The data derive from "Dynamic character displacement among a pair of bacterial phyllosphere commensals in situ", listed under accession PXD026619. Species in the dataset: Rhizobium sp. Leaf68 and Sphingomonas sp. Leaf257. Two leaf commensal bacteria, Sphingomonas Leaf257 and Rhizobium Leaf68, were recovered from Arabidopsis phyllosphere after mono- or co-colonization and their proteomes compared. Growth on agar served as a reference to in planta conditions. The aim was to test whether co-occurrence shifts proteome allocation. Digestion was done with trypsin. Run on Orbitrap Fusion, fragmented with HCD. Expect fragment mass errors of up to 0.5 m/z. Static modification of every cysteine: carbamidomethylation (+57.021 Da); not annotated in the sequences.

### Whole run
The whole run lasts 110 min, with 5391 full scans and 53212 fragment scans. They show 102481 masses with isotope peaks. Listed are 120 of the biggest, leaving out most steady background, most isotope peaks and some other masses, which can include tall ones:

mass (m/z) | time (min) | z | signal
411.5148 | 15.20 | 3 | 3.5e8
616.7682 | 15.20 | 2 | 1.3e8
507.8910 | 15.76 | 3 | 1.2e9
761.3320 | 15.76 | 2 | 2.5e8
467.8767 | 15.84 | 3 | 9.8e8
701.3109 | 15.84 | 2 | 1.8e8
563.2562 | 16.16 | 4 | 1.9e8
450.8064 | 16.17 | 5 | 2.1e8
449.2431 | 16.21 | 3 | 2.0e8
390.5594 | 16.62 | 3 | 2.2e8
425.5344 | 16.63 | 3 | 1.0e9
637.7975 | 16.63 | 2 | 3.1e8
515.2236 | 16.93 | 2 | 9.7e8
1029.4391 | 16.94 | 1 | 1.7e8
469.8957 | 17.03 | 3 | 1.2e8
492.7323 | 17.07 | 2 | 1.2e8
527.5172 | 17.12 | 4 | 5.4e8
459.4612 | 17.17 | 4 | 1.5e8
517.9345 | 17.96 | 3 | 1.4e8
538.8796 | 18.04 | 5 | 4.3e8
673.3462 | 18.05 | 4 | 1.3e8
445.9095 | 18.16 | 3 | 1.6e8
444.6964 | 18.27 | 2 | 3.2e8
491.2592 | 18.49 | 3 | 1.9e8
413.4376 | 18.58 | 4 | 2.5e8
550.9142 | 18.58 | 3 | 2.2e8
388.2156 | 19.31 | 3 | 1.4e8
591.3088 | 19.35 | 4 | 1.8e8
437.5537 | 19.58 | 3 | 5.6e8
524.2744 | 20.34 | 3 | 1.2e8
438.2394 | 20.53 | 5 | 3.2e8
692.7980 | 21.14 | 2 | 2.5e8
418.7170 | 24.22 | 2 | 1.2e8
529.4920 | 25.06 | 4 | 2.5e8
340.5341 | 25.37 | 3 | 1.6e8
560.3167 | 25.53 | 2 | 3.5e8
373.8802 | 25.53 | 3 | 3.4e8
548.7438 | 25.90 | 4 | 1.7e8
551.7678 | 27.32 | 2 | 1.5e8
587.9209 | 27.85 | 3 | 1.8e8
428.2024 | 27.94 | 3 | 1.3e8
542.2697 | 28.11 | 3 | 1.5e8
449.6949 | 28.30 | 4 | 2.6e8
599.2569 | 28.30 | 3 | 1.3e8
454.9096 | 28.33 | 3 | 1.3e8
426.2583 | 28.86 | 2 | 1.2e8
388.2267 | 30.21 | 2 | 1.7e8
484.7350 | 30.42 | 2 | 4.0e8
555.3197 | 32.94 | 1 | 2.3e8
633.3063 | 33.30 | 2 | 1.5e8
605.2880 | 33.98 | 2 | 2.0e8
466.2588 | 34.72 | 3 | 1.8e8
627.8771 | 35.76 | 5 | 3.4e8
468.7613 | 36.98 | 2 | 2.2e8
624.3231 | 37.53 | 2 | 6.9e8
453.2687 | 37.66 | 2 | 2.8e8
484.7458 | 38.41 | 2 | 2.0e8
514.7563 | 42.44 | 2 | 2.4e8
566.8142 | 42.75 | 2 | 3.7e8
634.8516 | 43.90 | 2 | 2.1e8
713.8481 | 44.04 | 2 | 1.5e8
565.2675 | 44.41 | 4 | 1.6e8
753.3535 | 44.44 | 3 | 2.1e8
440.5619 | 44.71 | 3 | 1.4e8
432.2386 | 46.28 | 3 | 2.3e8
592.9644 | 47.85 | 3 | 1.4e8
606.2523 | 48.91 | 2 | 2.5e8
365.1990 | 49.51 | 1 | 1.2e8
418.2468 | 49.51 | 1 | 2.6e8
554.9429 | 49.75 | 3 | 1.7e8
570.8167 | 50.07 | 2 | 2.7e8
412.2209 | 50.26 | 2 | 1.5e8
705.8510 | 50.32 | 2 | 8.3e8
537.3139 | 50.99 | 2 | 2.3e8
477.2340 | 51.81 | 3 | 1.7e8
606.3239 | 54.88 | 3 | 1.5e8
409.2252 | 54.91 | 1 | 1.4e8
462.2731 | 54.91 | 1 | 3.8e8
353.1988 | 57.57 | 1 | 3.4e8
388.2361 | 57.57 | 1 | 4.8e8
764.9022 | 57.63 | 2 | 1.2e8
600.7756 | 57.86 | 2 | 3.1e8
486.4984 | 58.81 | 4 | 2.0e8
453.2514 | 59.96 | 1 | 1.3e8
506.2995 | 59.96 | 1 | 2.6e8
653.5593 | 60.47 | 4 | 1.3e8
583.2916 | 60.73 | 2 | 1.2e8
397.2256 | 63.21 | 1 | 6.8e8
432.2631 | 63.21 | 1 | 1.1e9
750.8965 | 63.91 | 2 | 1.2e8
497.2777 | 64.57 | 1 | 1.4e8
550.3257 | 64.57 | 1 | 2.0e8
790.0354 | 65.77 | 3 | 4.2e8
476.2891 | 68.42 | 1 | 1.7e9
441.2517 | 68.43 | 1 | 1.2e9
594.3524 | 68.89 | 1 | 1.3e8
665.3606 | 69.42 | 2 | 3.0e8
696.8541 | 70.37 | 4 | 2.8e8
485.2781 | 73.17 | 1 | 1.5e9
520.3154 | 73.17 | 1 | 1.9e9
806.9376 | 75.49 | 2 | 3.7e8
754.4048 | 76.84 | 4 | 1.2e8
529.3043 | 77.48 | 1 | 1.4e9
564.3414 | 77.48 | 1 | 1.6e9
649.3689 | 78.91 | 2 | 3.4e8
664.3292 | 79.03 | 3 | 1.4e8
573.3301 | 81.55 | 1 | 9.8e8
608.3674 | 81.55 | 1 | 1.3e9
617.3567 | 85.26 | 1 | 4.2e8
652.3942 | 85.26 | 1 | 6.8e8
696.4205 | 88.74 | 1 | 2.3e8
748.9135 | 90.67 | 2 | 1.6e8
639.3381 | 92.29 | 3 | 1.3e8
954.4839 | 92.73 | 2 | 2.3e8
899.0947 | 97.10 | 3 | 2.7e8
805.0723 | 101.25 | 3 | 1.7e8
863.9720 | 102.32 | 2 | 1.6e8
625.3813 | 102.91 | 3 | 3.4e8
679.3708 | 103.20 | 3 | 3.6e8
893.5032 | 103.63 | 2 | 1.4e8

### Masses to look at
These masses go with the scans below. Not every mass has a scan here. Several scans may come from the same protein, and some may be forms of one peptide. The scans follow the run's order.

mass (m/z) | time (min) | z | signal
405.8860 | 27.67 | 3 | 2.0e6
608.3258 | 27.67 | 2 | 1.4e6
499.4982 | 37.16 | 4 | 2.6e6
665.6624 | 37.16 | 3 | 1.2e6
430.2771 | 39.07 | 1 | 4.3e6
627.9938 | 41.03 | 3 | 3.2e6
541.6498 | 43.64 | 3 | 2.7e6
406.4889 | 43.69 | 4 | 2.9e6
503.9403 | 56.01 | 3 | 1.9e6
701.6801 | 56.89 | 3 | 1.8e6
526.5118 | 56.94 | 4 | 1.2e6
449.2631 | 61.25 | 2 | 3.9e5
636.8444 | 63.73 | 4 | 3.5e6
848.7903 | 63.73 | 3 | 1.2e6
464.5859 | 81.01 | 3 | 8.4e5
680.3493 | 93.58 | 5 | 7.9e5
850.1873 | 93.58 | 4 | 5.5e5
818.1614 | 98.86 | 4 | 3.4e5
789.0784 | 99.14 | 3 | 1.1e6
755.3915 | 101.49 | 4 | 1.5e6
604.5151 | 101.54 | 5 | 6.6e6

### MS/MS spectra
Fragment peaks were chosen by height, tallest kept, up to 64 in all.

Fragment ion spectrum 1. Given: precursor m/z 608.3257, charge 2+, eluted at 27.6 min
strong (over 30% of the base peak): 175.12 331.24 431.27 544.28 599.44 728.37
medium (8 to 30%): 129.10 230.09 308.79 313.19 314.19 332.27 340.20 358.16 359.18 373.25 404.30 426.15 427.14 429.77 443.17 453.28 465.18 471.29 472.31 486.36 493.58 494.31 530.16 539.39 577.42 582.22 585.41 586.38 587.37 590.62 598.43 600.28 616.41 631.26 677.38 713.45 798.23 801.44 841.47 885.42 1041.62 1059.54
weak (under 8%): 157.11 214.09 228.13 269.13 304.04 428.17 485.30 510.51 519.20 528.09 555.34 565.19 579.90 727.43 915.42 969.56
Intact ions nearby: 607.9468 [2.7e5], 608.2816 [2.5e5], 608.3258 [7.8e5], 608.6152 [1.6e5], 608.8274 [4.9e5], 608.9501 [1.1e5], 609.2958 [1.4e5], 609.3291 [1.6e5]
Peak annotations:
175.12 y_1 +R
331.24 y_2 +R
616.41 y_5 +IGD
373.25 y_6++ +E
429.77 y_7++ +I
465.18 y_8++ +A
544.28 y_10++ +TG
579.90 y_11++ +A
129.10 b_2 +GA
230.09 b_3 +T
358.16 b_5 +GA
471.29 b_6 +I
713.45 b_8 +EI
885.42 b_10 +GD
1041.62 b_11 +R
157.11 y_1-H2O
313.19 y_2-H2O
485.30 y_4-H2O
727.43 y_6-H2O
728.37 y_6-NH3
841.47 y_7-NH3
969.56 y_9-NH3
269.13 b_4-H2O
340.20 b_5-H2O
453.28 b_6-H2O
582.22 b_7-H2O
599.44 parent-H2O++
Putative peptide: GATGAIEIGDRR
Match confidence: confident, 99%
Protein: UDP-N-acetylmuramoyl-L-alanyl-D-glutamate--2,6-diaminopimelate ligase (murE, A0A147JAY5, Sphingomonas sanguinis)

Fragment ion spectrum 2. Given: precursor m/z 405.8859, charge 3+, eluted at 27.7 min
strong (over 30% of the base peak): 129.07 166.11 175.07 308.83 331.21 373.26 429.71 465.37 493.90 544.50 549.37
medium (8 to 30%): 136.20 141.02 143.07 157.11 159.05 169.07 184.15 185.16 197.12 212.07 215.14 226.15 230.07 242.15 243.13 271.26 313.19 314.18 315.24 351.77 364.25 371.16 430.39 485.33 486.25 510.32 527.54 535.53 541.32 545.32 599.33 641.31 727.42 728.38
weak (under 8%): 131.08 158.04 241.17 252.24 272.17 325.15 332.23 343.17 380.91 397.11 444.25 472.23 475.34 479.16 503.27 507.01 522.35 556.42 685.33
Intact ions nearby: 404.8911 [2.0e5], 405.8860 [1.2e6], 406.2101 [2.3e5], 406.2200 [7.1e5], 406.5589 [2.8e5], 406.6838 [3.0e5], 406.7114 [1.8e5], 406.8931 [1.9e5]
Same neutral mass as scan 1, in a different charge state and at about the same time. Shared peaks include that scan's b_2, b_3, y_1, y_2, y_6++, y_7++, y_8++ and y_10++.
Peak annotations:
175.07 y_1 +R
331.21 y_2 +R
166.11 y_2++
503.27 y_4 +GD
252.24 y_4++
308.83 y_5++ +I
373.26 y_6++ +E
429.71 y_7++ +I
465.37 y_8++ +A
493.90 y_9++ +G
544.50 y_10++ +T
129.07 b_2 +GA
230.07 b_3 +T
157.11 y_1-H2O
313.19 y_2-H2O
314.18 y_2-NH3
486.25 y_4-NH3
599.33 y_5-NH3
212.07 b_3-H2O
Putative peptide: GATGAIEIGDRR
Match confidence: confident, 99%
Protein: UDP-N-acetylmuramoyl-L-alanyl-D-glutamate--2,6-diaminopimelate ligase (murE, A0A147JAY5, Sphingomonas sanguinis)

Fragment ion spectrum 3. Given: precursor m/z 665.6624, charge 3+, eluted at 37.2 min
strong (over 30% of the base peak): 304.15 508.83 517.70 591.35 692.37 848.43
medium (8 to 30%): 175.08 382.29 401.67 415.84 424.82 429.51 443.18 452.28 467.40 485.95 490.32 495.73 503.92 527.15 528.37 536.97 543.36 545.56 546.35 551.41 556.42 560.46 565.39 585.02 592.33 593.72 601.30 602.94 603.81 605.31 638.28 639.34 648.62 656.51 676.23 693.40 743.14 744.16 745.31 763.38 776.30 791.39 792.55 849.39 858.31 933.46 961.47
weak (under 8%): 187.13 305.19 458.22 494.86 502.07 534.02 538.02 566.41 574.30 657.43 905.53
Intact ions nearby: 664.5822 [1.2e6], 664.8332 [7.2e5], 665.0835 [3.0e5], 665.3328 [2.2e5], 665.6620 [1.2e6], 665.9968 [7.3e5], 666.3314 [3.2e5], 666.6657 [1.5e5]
Peak annotations:
304.15 y_2 +ER
490.32 y_4 +AD
591.35 y_5 +T
692.37 y_6 +T
791.39 y_7 +V
848.43 y_8 +G
424.82 y_8++
961.47 y_9 +L
560.46 y_11++ +GT
605.31 b_6
676.23 b_7 +A
763.38 b_8 +S
382.29 b_8++
933.46 b_10 +IG
467.40 b_10++
517.70 b_11++ +T
602.94 b_13++ +LG
745.31 b_8-H2O
458.22 b_10-H2O++
508.83 b_11-H2O++
175.08 y_1 or a_2
592.33 y_5 iso1
693.40 y_6 iso1
792.55 y_7 iso1
849.39 y_8 iso1
Putative peptide: MAGHHAASIGTLGVTTADER
Match confidence: confident, 99%
Protein: UDP-N-acetylmuramoyl-L-alanyl-D-glutamate--2,6-diaminopimelate ligase (murE, A0A147JAY5, Sphingomonas sanguinis)

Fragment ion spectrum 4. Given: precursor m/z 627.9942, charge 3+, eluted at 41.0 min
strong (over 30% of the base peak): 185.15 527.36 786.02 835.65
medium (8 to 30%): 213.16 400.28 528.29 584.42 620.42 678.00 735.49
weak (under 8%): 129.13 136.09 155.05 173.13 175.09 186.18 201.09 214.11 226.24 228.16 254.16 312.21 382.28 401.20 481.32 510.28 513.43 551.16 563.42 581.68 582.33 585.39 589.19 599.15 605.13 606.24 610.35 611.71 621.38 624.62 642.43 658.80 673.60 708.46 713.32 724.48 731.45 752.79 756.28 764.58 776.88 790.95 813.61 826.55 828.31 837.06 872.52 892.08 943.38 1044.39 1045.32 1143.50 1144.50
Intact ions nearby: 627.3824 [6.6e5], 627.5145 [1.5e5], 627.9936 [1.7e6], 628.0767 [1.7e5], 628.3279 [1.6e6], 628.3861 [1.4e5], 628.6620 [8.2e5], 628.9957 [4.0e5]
Peak annotations:
175.09 y_1 +R
527.36 y_5
563.42 y_10++
620.42 y_11++ +N
678.00 y_12++ +D
735.49 y_13++ +D
786.02 y_14++ +T
835.65 y_15++ +V
892.08 y_16++ +I
213.16 b_2 +VI
312.21 b_3 +V
185.15 a_2
Putative peptide: VIVTDDNPRTEDPAAIR
Match confidence: confident, 99%
Protein: UDP-N-acetylmuramoyl-L-alanyl-D-glutamate--2,6-diaminopimelate ligase (murE, A0A147JAY5, Sphingomonas sanguinis)

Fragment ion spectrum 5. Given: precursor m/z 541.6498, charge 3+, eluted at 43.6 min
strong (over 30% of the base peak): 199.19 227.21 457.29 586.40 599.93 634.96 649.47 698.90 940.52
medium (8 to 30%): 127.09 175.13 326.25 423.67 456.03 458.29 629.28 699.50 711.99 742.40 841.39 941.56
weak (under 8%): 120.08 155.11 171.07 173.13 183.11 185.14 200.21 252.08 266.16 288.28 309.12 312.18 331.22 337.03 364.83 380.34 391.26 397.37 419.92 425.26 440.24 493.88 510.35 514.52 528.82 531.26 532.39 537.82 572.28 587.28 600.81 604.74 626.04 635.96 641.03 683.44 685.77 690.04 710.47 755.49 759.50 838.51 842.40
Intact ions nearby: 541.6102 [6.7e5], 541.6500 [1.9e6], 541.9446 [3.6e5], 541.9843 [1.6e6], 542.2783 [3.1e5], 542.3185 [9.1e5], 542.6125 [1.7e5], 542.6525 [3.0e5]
Peak annotations:
175.13 y_1 +R
457.29 y_4 +PGK
572.28 y_5 +D
599.93 y_12++
649.47 y_13++ +V
698.90 y_14++ +V
755.49 y_15++ +I
227.21 b_2 +LI
326.25 b_3 +V
425.26 b_4 +V
440.24 y_4-NH3
710.47 y_6-H2O
199.19 a_2
397.37 a_4
458.29 y_4 iso1
Putative peptide: LIVVIGAGGDRDPGKR
Match confidence: confident, 99%
Protein: a variant or close relative of UDP-N-acetylmuramoyl-L-alanyl-D-glutamate--2,6-diaminopimelate ligase (murE, A0A147JAY5, Sphingomonas sanguinis)

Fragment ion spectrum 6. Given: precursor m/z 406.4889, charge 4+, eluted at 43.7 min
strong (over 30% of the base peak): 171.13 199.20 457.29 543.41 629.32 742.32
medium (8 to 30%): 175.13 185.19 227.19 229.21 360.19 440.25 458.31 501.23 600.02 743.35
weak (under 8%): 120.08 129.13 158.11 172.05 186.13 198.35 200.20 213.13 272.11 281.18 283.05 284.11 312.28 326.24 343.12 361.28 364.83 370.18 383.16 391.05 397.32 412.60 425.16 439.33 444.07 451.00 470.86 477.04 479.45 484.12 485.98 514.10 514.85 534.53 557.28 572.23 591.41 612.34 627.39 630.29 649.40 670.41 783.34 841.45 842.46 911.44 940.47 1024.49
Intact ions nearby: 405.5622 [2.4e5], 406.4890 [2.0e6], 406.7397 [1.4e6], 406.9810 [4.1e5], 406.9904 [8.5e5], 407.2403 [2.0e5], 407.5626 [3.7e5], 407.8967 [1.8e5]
The same neutral mass as scan 5, at another charge and at about the same time. Shared peaks include scan 5's b_2, b_3, y_1, y_4, y_5 and y_12++.
Peak annotations:
175.13 y_1 +R
360.19 y_3 +GK
457.29 y_4 +P
229.21 y_4++
572.23 y_5 +D
364.83 y_6++ +R
479.45 y_9++ +GGD
514.85 y_10++ +A
543.41 y_11++ +G
600.02 y_12++ +I
227.19 b_2 +LI
326.24 b_3 +V
440.25 y_4-NH3
940.47 y_9-NH3
199.20 a_2
397.32 a_4
361.28 y_3 iso1
458.31 y_4 iso1
Putative peptide: LIVVIGAGGDRDPGKR
Match confidence: confident, 99%
Protein: a variant or close relative of UDP-N-acetylmuramoyl-L-alanyl-D-glutamate--2,6-diaminopimelate ligase (murE, A0A147JAY5, Sphingomonas sanguinis)

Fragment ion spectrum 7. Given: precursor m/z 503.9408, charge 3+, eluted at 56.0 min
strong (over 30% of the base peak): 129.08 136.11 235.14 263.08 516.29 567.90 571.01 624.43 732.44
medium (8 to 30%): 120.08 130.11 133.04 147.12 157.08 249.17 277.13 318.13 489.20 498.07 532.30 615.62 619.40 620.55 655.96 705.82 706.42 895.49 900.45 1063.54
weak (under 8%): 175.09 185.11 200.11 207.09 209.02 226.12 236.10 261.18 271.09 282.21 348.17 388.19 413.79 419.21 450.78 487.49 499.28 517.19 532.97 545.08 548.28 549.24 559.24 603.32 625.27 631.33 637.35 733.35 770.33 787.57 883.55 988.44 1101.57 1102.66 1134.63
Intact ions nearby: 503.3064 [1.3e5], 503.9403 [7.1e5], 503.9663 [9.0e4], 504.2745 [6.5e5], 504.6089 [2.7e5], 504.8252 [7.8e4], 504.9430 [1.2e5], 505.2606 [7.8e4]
Peak annotations:
147.12 y_1 +K
261.18 y_2 +N
318.13 y_3 +G
419.21 y_4 +T
516.29 y_5 +P
631.33 y_6 +D
900.45 y_8 +LR
450.78 y_8++
1063.54 y_9 +Y
532.30 y_9++
1134.63 y_10 +A
567.90 y_10++
624.43 y_11++ +L
705.82 y_12++ +Y
263.08 b_2 +VY
129.08 y_1-H2O
770.33 y_7-NH3
235.14 a_2
348.17 a_3
489.20 b_8-NH3++ or b_8-H2O++
136.11 imm. Y
517.19 y_5 iso1
Putative peptide: VYLAYLRDPTGNK
Match confidence: confident, 99%
Protein: VOC family protein (N4G62_11415, A0ABU5LRR7, Sphingomonas sanguinis)

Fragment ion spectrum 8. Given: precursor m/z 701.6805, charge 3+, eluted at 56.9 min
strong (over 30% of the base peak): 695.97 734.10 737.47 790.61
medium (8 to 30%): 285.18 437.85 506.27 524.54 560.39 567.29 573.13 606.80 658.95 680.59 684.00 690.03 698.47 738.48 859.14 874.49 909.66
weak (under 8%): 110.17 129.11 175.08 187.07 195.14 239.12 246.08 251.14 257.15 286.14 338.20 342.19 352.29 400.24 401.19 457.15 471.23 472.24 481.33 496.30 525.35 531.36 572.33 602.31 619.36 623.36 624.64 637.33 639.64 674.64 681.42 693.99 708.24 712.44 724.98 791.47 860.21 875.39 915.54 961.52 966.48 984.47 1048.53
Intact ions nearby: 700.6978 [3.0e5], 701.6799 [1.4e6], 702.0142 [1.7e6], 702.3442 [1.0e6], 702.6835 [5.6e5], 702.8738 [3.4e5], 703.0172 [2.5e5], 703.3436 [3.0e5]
Peak annotations:
175.08 y_1 +R
338.20 y_2 +Y
567.29 y_4 +TQ
680.59 y_5 +L
737.47 y_6 +G
874.49 y_7 +H
437.85 y_7++
961.52 y_8 +S
481.33 y_8++
1048.53 y_9 +S
560.39 y_10++ +A
698.47 y_12++ +FE
734.10 y_13++ +A
790.61 y_14++ +L
859.14 y_15++ +H
573.13 y_15+++
909.66 y_16++ +T
658.95 y_18+++ +GV
187.07 b_2 +EG
637.33 b_6
984.47 b_9 +AFE
684.00 b_13++
712.44 b_14++ +G
506.27 b_5-H2O
619.36 b_6-H2O
966.48 b_9-H2O
496.30 a_5
695.97 parent-H2O+++
110.17 imm. H
681.42 y_5 iso1
738.48 y_6 iso1
875.39 y_7 iso1
Putative peptide: EGVTHLAFEASSHGLTQYR
Match confidence: confident, 99%
Protein: UDP-N-acetylmuramoyl-L-alanyl-D-glutamate--2,6-diaminopimelate ligase (murE, A0A147JAY5, Sphingomonas sanguinis)

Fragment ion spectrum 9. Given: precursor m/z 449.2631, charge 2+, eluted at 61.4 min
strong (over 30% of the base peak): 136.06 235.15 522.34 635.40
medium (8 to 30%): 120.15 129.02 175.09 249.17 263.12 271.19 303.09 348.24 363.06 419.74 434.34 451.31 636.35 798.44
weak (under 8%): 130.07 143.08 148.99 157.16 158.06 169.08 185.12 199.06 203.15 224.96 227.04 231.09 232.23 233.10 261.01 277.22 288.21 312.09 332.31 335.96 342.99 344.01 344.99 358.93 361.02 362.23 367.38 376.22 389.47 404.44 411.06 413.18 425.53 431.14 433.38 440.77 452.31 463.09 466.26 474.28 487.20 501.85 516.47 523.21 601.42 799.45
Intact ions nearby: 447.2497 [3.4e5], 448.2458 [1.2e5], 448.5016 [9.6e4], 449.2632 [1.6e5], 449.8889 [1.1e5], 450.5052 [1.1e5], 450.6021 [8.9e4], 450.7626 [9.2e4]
Compared with scan 7, this peptide measures about 612.29 Da lighter. The peaks in common include scan 7's b_2. Moved by the same mass: that scan's y_8 to 288.21 (y_2 here), y_9 to 451.31 (y_3 here), y_10 to 522.34 (y_4 here).
Peak annotations:
175.09 y_1 +R
288.21 y_2 +L
451.31 y_3 +Y
522.34 y_4 +A
635.40 y_5 +L
798.44 y_6 +Y
263.12 b_2 +VY
376.22 b_3 +L
157.16 y_1-H2O
158.06 y_1-NH3
271.19 y_2-NH3
434.34 y_3-NH3
235.15 a_2
348.24 a_3
136.06 imm. Y
452.31 y_3 iso1
523.21 y_4 iso1
636.35 y_5 iso1
799.45 y_6 iso1
Putative peptide: VYLAYLR
Match confidence: confident, 98%
Protein: VOC family protein (N4G62_11415, A0ABU5LRR7, Sphingomonas sanguinis)

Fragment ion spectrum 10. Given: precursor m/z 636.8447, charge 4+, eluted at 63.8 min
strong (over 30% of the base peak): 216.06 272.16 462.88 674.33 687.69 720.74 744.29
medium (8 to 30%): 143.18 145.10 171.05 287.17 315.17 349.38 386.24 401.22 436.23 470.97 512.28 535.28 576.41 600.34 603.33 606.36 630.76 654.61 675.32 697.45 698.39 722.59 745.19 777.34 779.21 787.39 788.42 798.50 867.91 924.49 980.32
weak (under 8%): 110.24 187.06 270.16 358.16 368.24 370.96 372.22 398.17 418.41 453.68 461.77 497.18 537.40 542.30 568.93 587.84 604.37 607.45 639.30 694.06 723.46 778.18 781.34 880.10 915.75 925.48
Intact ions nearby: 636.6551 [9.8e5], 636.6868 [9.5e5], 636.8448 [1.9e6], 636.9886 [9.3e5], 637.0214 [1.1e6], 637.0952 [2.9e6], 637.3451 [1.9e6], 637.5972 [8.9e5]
Peak annotations:
272.16 y_2 +PR
401.22 y_3 +E
603.33 y_5 +SD
674.33 y_6 +A
787.39 y_7 +I
924.49 y_8 +H
462.88 y_8++
512.28 y_9++ +V
576.41 y_11++ +GA
867.91 y_17++
630.76 y_18+++ +R
654.61 y_19+++ +A
687.69 y_20+++ +V
720.74 y_21+++ +V
744.29 y_22+++ +A
777.34 y_23+++ +V
145.10 b_2 +SG
216.06 b_3 +A
315.17 b_4 +V
386.24 b_5 +A
697.45 b_15++
368.24 b_5-H2O
287.17 a_4
358.16 a_5
675.32 y_6 iso1
788.42 y_7 iso1
925.48 y_8 iso1
Putative peptide: SGAVAVVARPGVTVEGAVHIASDEPR
Match confidence: confident, 99%
Protein: UDP-N-acetylmuramoyl-L-alanyl-D-glutamate--2,6-diaminopimelate ligase (murE, A0A147JAY5, Sphingomonas sanguinis)

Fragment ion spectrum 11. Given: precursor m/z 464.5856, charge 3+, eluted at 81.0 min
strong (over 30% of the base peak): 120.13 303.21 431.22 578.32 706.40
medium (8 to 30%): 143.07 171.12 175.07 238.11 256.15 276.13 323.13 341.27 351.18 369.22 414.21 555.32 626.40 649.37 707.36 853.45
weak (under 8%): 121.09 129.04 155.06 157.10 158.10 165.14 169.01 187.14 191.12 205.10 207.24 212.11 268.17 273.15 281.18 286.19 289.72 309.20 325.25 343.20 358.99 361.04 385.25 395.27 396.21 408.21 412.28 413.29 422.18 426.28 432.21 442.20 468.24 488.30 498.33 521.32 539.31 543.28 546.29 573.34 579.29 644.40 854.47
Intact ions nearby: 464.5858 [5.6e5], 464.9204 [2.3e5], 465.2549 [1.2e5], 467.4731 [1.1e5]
Peak annotations:
175.07 y_1 +R
303.21 y_3 +GA
431.22 y_4 +Q
578.32 y_5 +F
649.37 y_6 +A
706.40 y_7 +G
853.45 y_8 +F
171.12 b_2 +VA
268.17 b_3 +P
325.25 b_4 +G
426.28 b_5 +T
539.31 b_6 +I
157.10 y_1-H2O
158.10 y_1-NH3
286.19 y_3-NH3
413.29 y_4-H2O
414.21 y_4-NH3
521.32 b_6-H2O
120.13 imm. F
432.21 y_4 iso1
579.29 y_5 iso1
707.36 y_7 iso1
854.47 y_8 iso1
Putative peptide: VAPGTIFGAFQGAR
Match confidence: confident, 99%
Protein: UDP-N-acetylmuramoyl-L-alanyl-D-glutamate--2,6-diaminopimelate ligase (murE, A0A147JAY5, Sphingomonas sanguinis)

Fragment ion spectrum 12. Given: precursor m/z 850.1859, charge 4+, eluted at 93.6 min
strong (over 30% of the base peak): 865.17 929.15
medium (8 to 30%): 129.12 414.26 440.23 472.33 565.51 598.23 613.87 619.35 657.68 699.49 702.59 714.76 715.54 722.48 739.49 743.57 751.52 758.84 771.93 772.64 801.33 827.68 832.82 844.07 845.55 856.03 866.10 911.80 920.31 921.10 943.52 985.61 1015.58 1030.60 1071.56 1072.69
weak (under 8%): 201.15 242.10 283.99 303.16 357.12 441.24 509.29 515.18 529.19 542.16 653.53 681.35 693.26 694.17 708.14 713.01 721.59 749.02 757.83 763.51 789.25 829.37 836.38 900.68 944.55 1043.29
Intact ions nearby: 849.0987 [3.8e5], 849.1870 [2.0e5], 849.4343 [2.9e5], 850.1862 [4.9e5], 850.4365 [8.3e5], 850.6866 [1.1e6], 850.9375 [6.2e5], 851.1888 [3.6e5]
Peak annotations:
303.16 y_2 +RK
440.23 y_3 +H
739.49 y_6 +AID
943.52 y_8 +GF
472.33 y_8++
1030.60 y_9 +S
743.57 y_14++
836.38 y_16++ +EG
865.17 y_17++ +G
929.15 y_18++ +Q
1071.56 y_21++ +GDI
829.37 b_7
900.68 b_8 +A
1015.58 b_9 +D
129.12 y_1-H2O
722.48 y_6-NH3
242.10 b_2-H2O
985.61 y_19++ or b_19++
441.24 y_3 iso1
944.55 y_8 iso1
Putative peptide: MKLNQLTADIQGDIQGEGGDALVSGFAIDHRK
Match confidence: confident, 99%
Protein: UDP-N-acetylmuramoyl-L-alanyl-D-glutamate--2,6-diaminopimelate ligase (murE, A0A147JAY5, Sphingomonas sanguinis)

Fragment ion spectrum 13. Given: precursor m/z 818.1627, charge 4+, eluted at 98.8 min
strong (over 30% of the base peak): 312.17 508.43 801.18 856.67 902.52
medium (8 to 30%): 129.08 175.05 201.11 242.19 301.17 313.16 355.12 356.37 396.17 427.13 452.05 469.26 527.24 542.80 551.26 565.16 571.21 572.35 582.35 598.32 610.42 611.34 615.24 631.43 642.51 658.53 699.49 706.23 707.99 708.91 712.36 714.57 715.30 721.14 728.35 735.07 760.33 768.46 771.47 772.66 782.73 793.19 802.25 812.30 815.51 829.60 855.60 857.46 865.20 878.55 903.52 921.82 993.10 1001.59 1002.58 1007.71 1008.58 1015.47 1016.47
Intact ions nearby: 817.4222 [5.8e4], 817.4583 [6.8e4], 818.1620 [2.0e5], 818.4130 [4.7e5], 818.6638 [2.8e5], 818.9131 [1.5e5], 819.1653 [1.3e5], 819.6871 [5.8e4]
Compared with scan 12, the neutral mass is about 128.09 Da lighter. Recurring here: that scan's b_7 and b_9. Moved by the same mass: scan 12's y_2 to 175.05 (y_1 here), y_3 to 312.17 (y_2 here), y_6 to 611.34 (y_5 here), y_8 to 815.51 (y_7 here), y_9 to 902.52 (y_8 here).
Peak annotations:
175.05 y_1 +R
312.17 y_2 +H
427.13 y_3 +D
611.34 y_5 +AI
815.51 y_7 +GF
902.52 y_8 +S
1001.59 y_9 +V
707.99 y_14++
801.18 y_16++ +GE
865.20 y_17++ +Q
921.82 y_18++ +I
1007.71 y_20++ +GD
615.24 b_5
728.35 b_6 +L
829.60 b_7 +T
1015.47 b_9 +AD
508.43 b_9++
771.47 b_14++
242.19 b_2-H2O
355.12 b_3-H2O
469.26 b_4-H2O
598.32 b_5-NH3
903.52 y_8 iso1
1016.47 b_9 iso1
Putative peptide: MKLNQLTADIQGDIQGEGGDALVSGFAIDHR
Match confidence: confident, 99%
Protein: UDP-N-acetylmuramoyl-L-alanyl-D-glutamate--2,6-diaminopimelate ligase (murE, A0A147JAY5, Sphingomonas sanguinis)

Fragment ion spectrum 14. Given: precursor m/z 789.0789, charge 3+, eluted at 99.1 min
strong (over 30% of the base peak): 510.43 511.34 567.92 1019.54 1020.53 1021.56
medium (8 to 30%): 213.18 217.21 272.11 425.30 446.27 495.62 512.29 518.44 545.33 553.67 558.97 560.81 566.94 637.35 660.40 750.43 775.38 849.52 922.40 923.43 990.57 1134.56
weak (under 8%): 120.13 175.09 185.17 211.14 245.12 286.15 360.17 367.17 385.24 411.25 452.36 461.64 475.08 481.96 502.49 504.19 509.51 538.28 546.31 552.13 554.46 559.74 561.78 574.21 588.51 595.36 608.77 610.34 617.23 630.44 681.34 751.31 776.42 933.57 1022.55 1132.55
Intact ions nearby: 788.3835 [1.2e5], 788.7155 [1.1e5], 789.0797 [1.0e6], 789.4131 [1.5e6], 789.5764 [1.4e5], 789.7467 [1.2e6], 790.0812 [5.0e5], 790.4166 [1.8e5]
Peak annotations:
175.09 y_1 +R
446.27 y_4 +TVA
545.33 y_5 +V
660.40 y_6 +D
775.38 y_7 +D
922.40 y_8 +F
1019.54 y_9 +P
510.43 y_9++
1132.55 y_10 +L
566.94 y_10++
637.35 b_6
750.43 b_7 +I
849.52 b_8 +V
425.30 b_8++
1134.56 b_11 +GDL
567.92 b_11++
558.97 b_11-H2O++
120.13 imm. F
546.31 y_5 iso1
751.31 b_7 iso1
776.42 y_7 iso1
923.43 y_8 iso1
1020.53 y_9 iso1
Putative peptide: GHEQGQIVGDLVLPFDDVTVAR
Match confidence: confident, 99%
Protein: UDP-N-acetylmuramoyl-L-alanyl-D-glutamate--2,6-diaminopimelate ligase (murE, A0A147JAY5, Sphingomonas sanguinis)

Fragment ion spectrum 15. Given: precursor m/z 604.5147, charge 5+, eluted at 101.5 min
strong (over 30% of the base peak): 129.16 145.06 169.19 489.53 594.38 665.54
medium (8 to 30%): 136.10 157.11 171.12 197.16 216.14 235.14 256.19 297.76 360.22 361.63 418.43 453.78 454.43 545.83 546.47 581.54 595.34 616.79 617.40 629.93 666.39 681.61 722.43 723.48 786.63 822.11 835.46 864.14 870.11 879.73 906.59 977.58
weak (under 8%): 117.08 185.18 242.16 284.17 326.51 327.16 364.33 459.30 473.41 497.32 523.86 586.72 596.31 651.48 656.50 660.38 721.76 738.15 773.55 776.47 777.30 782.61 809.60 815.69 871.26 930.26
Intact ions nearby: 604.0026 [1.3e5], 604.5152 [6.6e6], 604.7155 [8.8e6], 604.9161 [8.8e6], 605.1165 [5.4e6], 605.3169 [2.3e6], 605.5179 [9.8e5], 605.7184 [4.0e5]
Peak annotations:
360.22 y_4
497.32 y_5 +H
594.38 y_6 +P
297.76 y_6++
722.43 y_7 +K
361.63 y_7++
835.46 y_8 +L
418.43 y_8++
906.59 y_9 +A
453.78 y_9++
977.58 y_10 +A
489.53 y_10++
545.83 y_11++ +I
616.79 y_13++ +AA
681.61 y_14++ +E
879.73 y_18++
930.26 y_19++ +T
782.61 y_23+++
815.69 y_24+++ +V
870.11 y_25+++ +Y
145.06 b_2 +SG
216.14 b_3 +A
822.11 y_17-H2O++
656.50 b_7-H2O
117.08 a_2
157.11 y_1-H2O or b_4++
136.10 imm. Y
595.34 y_6 iso1
723.48 y_7 iso1
Putative peptide: SGAPVYVDYAHTPDAIEAAIAALKPHAGGR
Match confidence: confident, 99%
Protein: UDP-N-acetylmuramoyl-L-alanyl-D-glutamate--2,6-diaminopimelate ligase (murE, A0A147JAY5, Sphingomonas sanguinis)

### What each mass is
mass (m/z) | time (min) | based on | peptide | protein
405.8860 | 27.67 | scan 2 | GATGAIEIGDRR | murE
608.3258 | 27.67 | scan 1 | GATGAIEIGDRR | murE
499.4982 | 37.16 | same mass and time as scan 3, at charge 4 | MAGHHAASIGTLGVTTADER | murE
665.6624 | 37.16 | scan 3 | MAGHHAASIGTLGVTTADER | murE
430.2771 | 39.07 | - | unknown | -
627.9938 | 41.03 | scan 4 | VIVTDDNPRTEDPAAIR | murE
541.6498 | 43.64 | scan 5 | LIVVIGAGGDRDPGKR | a variant or close relative of murE
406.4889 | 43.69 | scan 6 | LIVVIGAGGDRDPGKR | a variant or close relative of murE
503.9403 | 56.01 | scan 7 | VYLAYLRDPTGNK | VOC family protein (A0ABU5LRR7)
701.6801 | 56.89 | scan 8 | EGVTHLAFEASSHGLTQYR | murE
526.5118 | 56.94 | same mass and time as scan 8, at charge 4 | EGVTHLAFEASSHGLTQYR | murE
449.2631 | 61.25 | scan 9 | VYLAYLR | VOC family protein (A0ABU5LRR7)
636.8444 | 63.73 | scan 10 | SGAVAVVARPGVTVEGAVHIASDEPR | murE
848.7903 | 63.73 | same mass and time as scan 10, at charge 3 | SGAVAVVARPGVTVEGAVHIASDEPR | murE
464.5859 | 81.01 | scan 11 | VAPGTIFGAFQGAR | murE
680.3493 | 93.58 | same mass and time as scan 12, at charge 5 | MKLNQLTADIQGDIQGEGGDALVSGFAIDHRK | murE
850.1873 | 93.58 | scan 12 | MKLNQLTADIQGDIQGEGGDALVSGFAIDHRK | murE
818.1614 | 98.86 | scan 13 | MKLNQLTADIQGDIQGEGGDALVSGFAIDHR | murE
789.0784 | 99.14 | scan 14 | GHEQGQIVGDLVLPFDDVTVAR | murE
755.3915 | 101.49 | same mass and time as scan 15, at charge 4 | SGAPVYVDYAHTPDAIEAAIAALKPHAGGR | murE
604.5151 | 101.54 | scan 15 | SGAPVYVDYAHTPDAIEAAIAALKPHAGGR | murE

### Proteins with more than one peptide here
- Scans 1, 2, 3, 4, 5, 6, 8, 10, 11, 12, 13, 14 and 15: 11 peptides of UDP-N-acetylmuramoyl-L-alanyl-D-glutamate--2,6-diaminopimelate ligase (murE, A0A147JAY5, Sphingomonas sanguinis) or of its close relatives.
- Scans 7 and 9: 2 peptides of VOC family protein (N4G62_11415, A0ABU5LRR7, Sphingomonas sanguinis). These scans cover residues 106-118 of its 128 residues.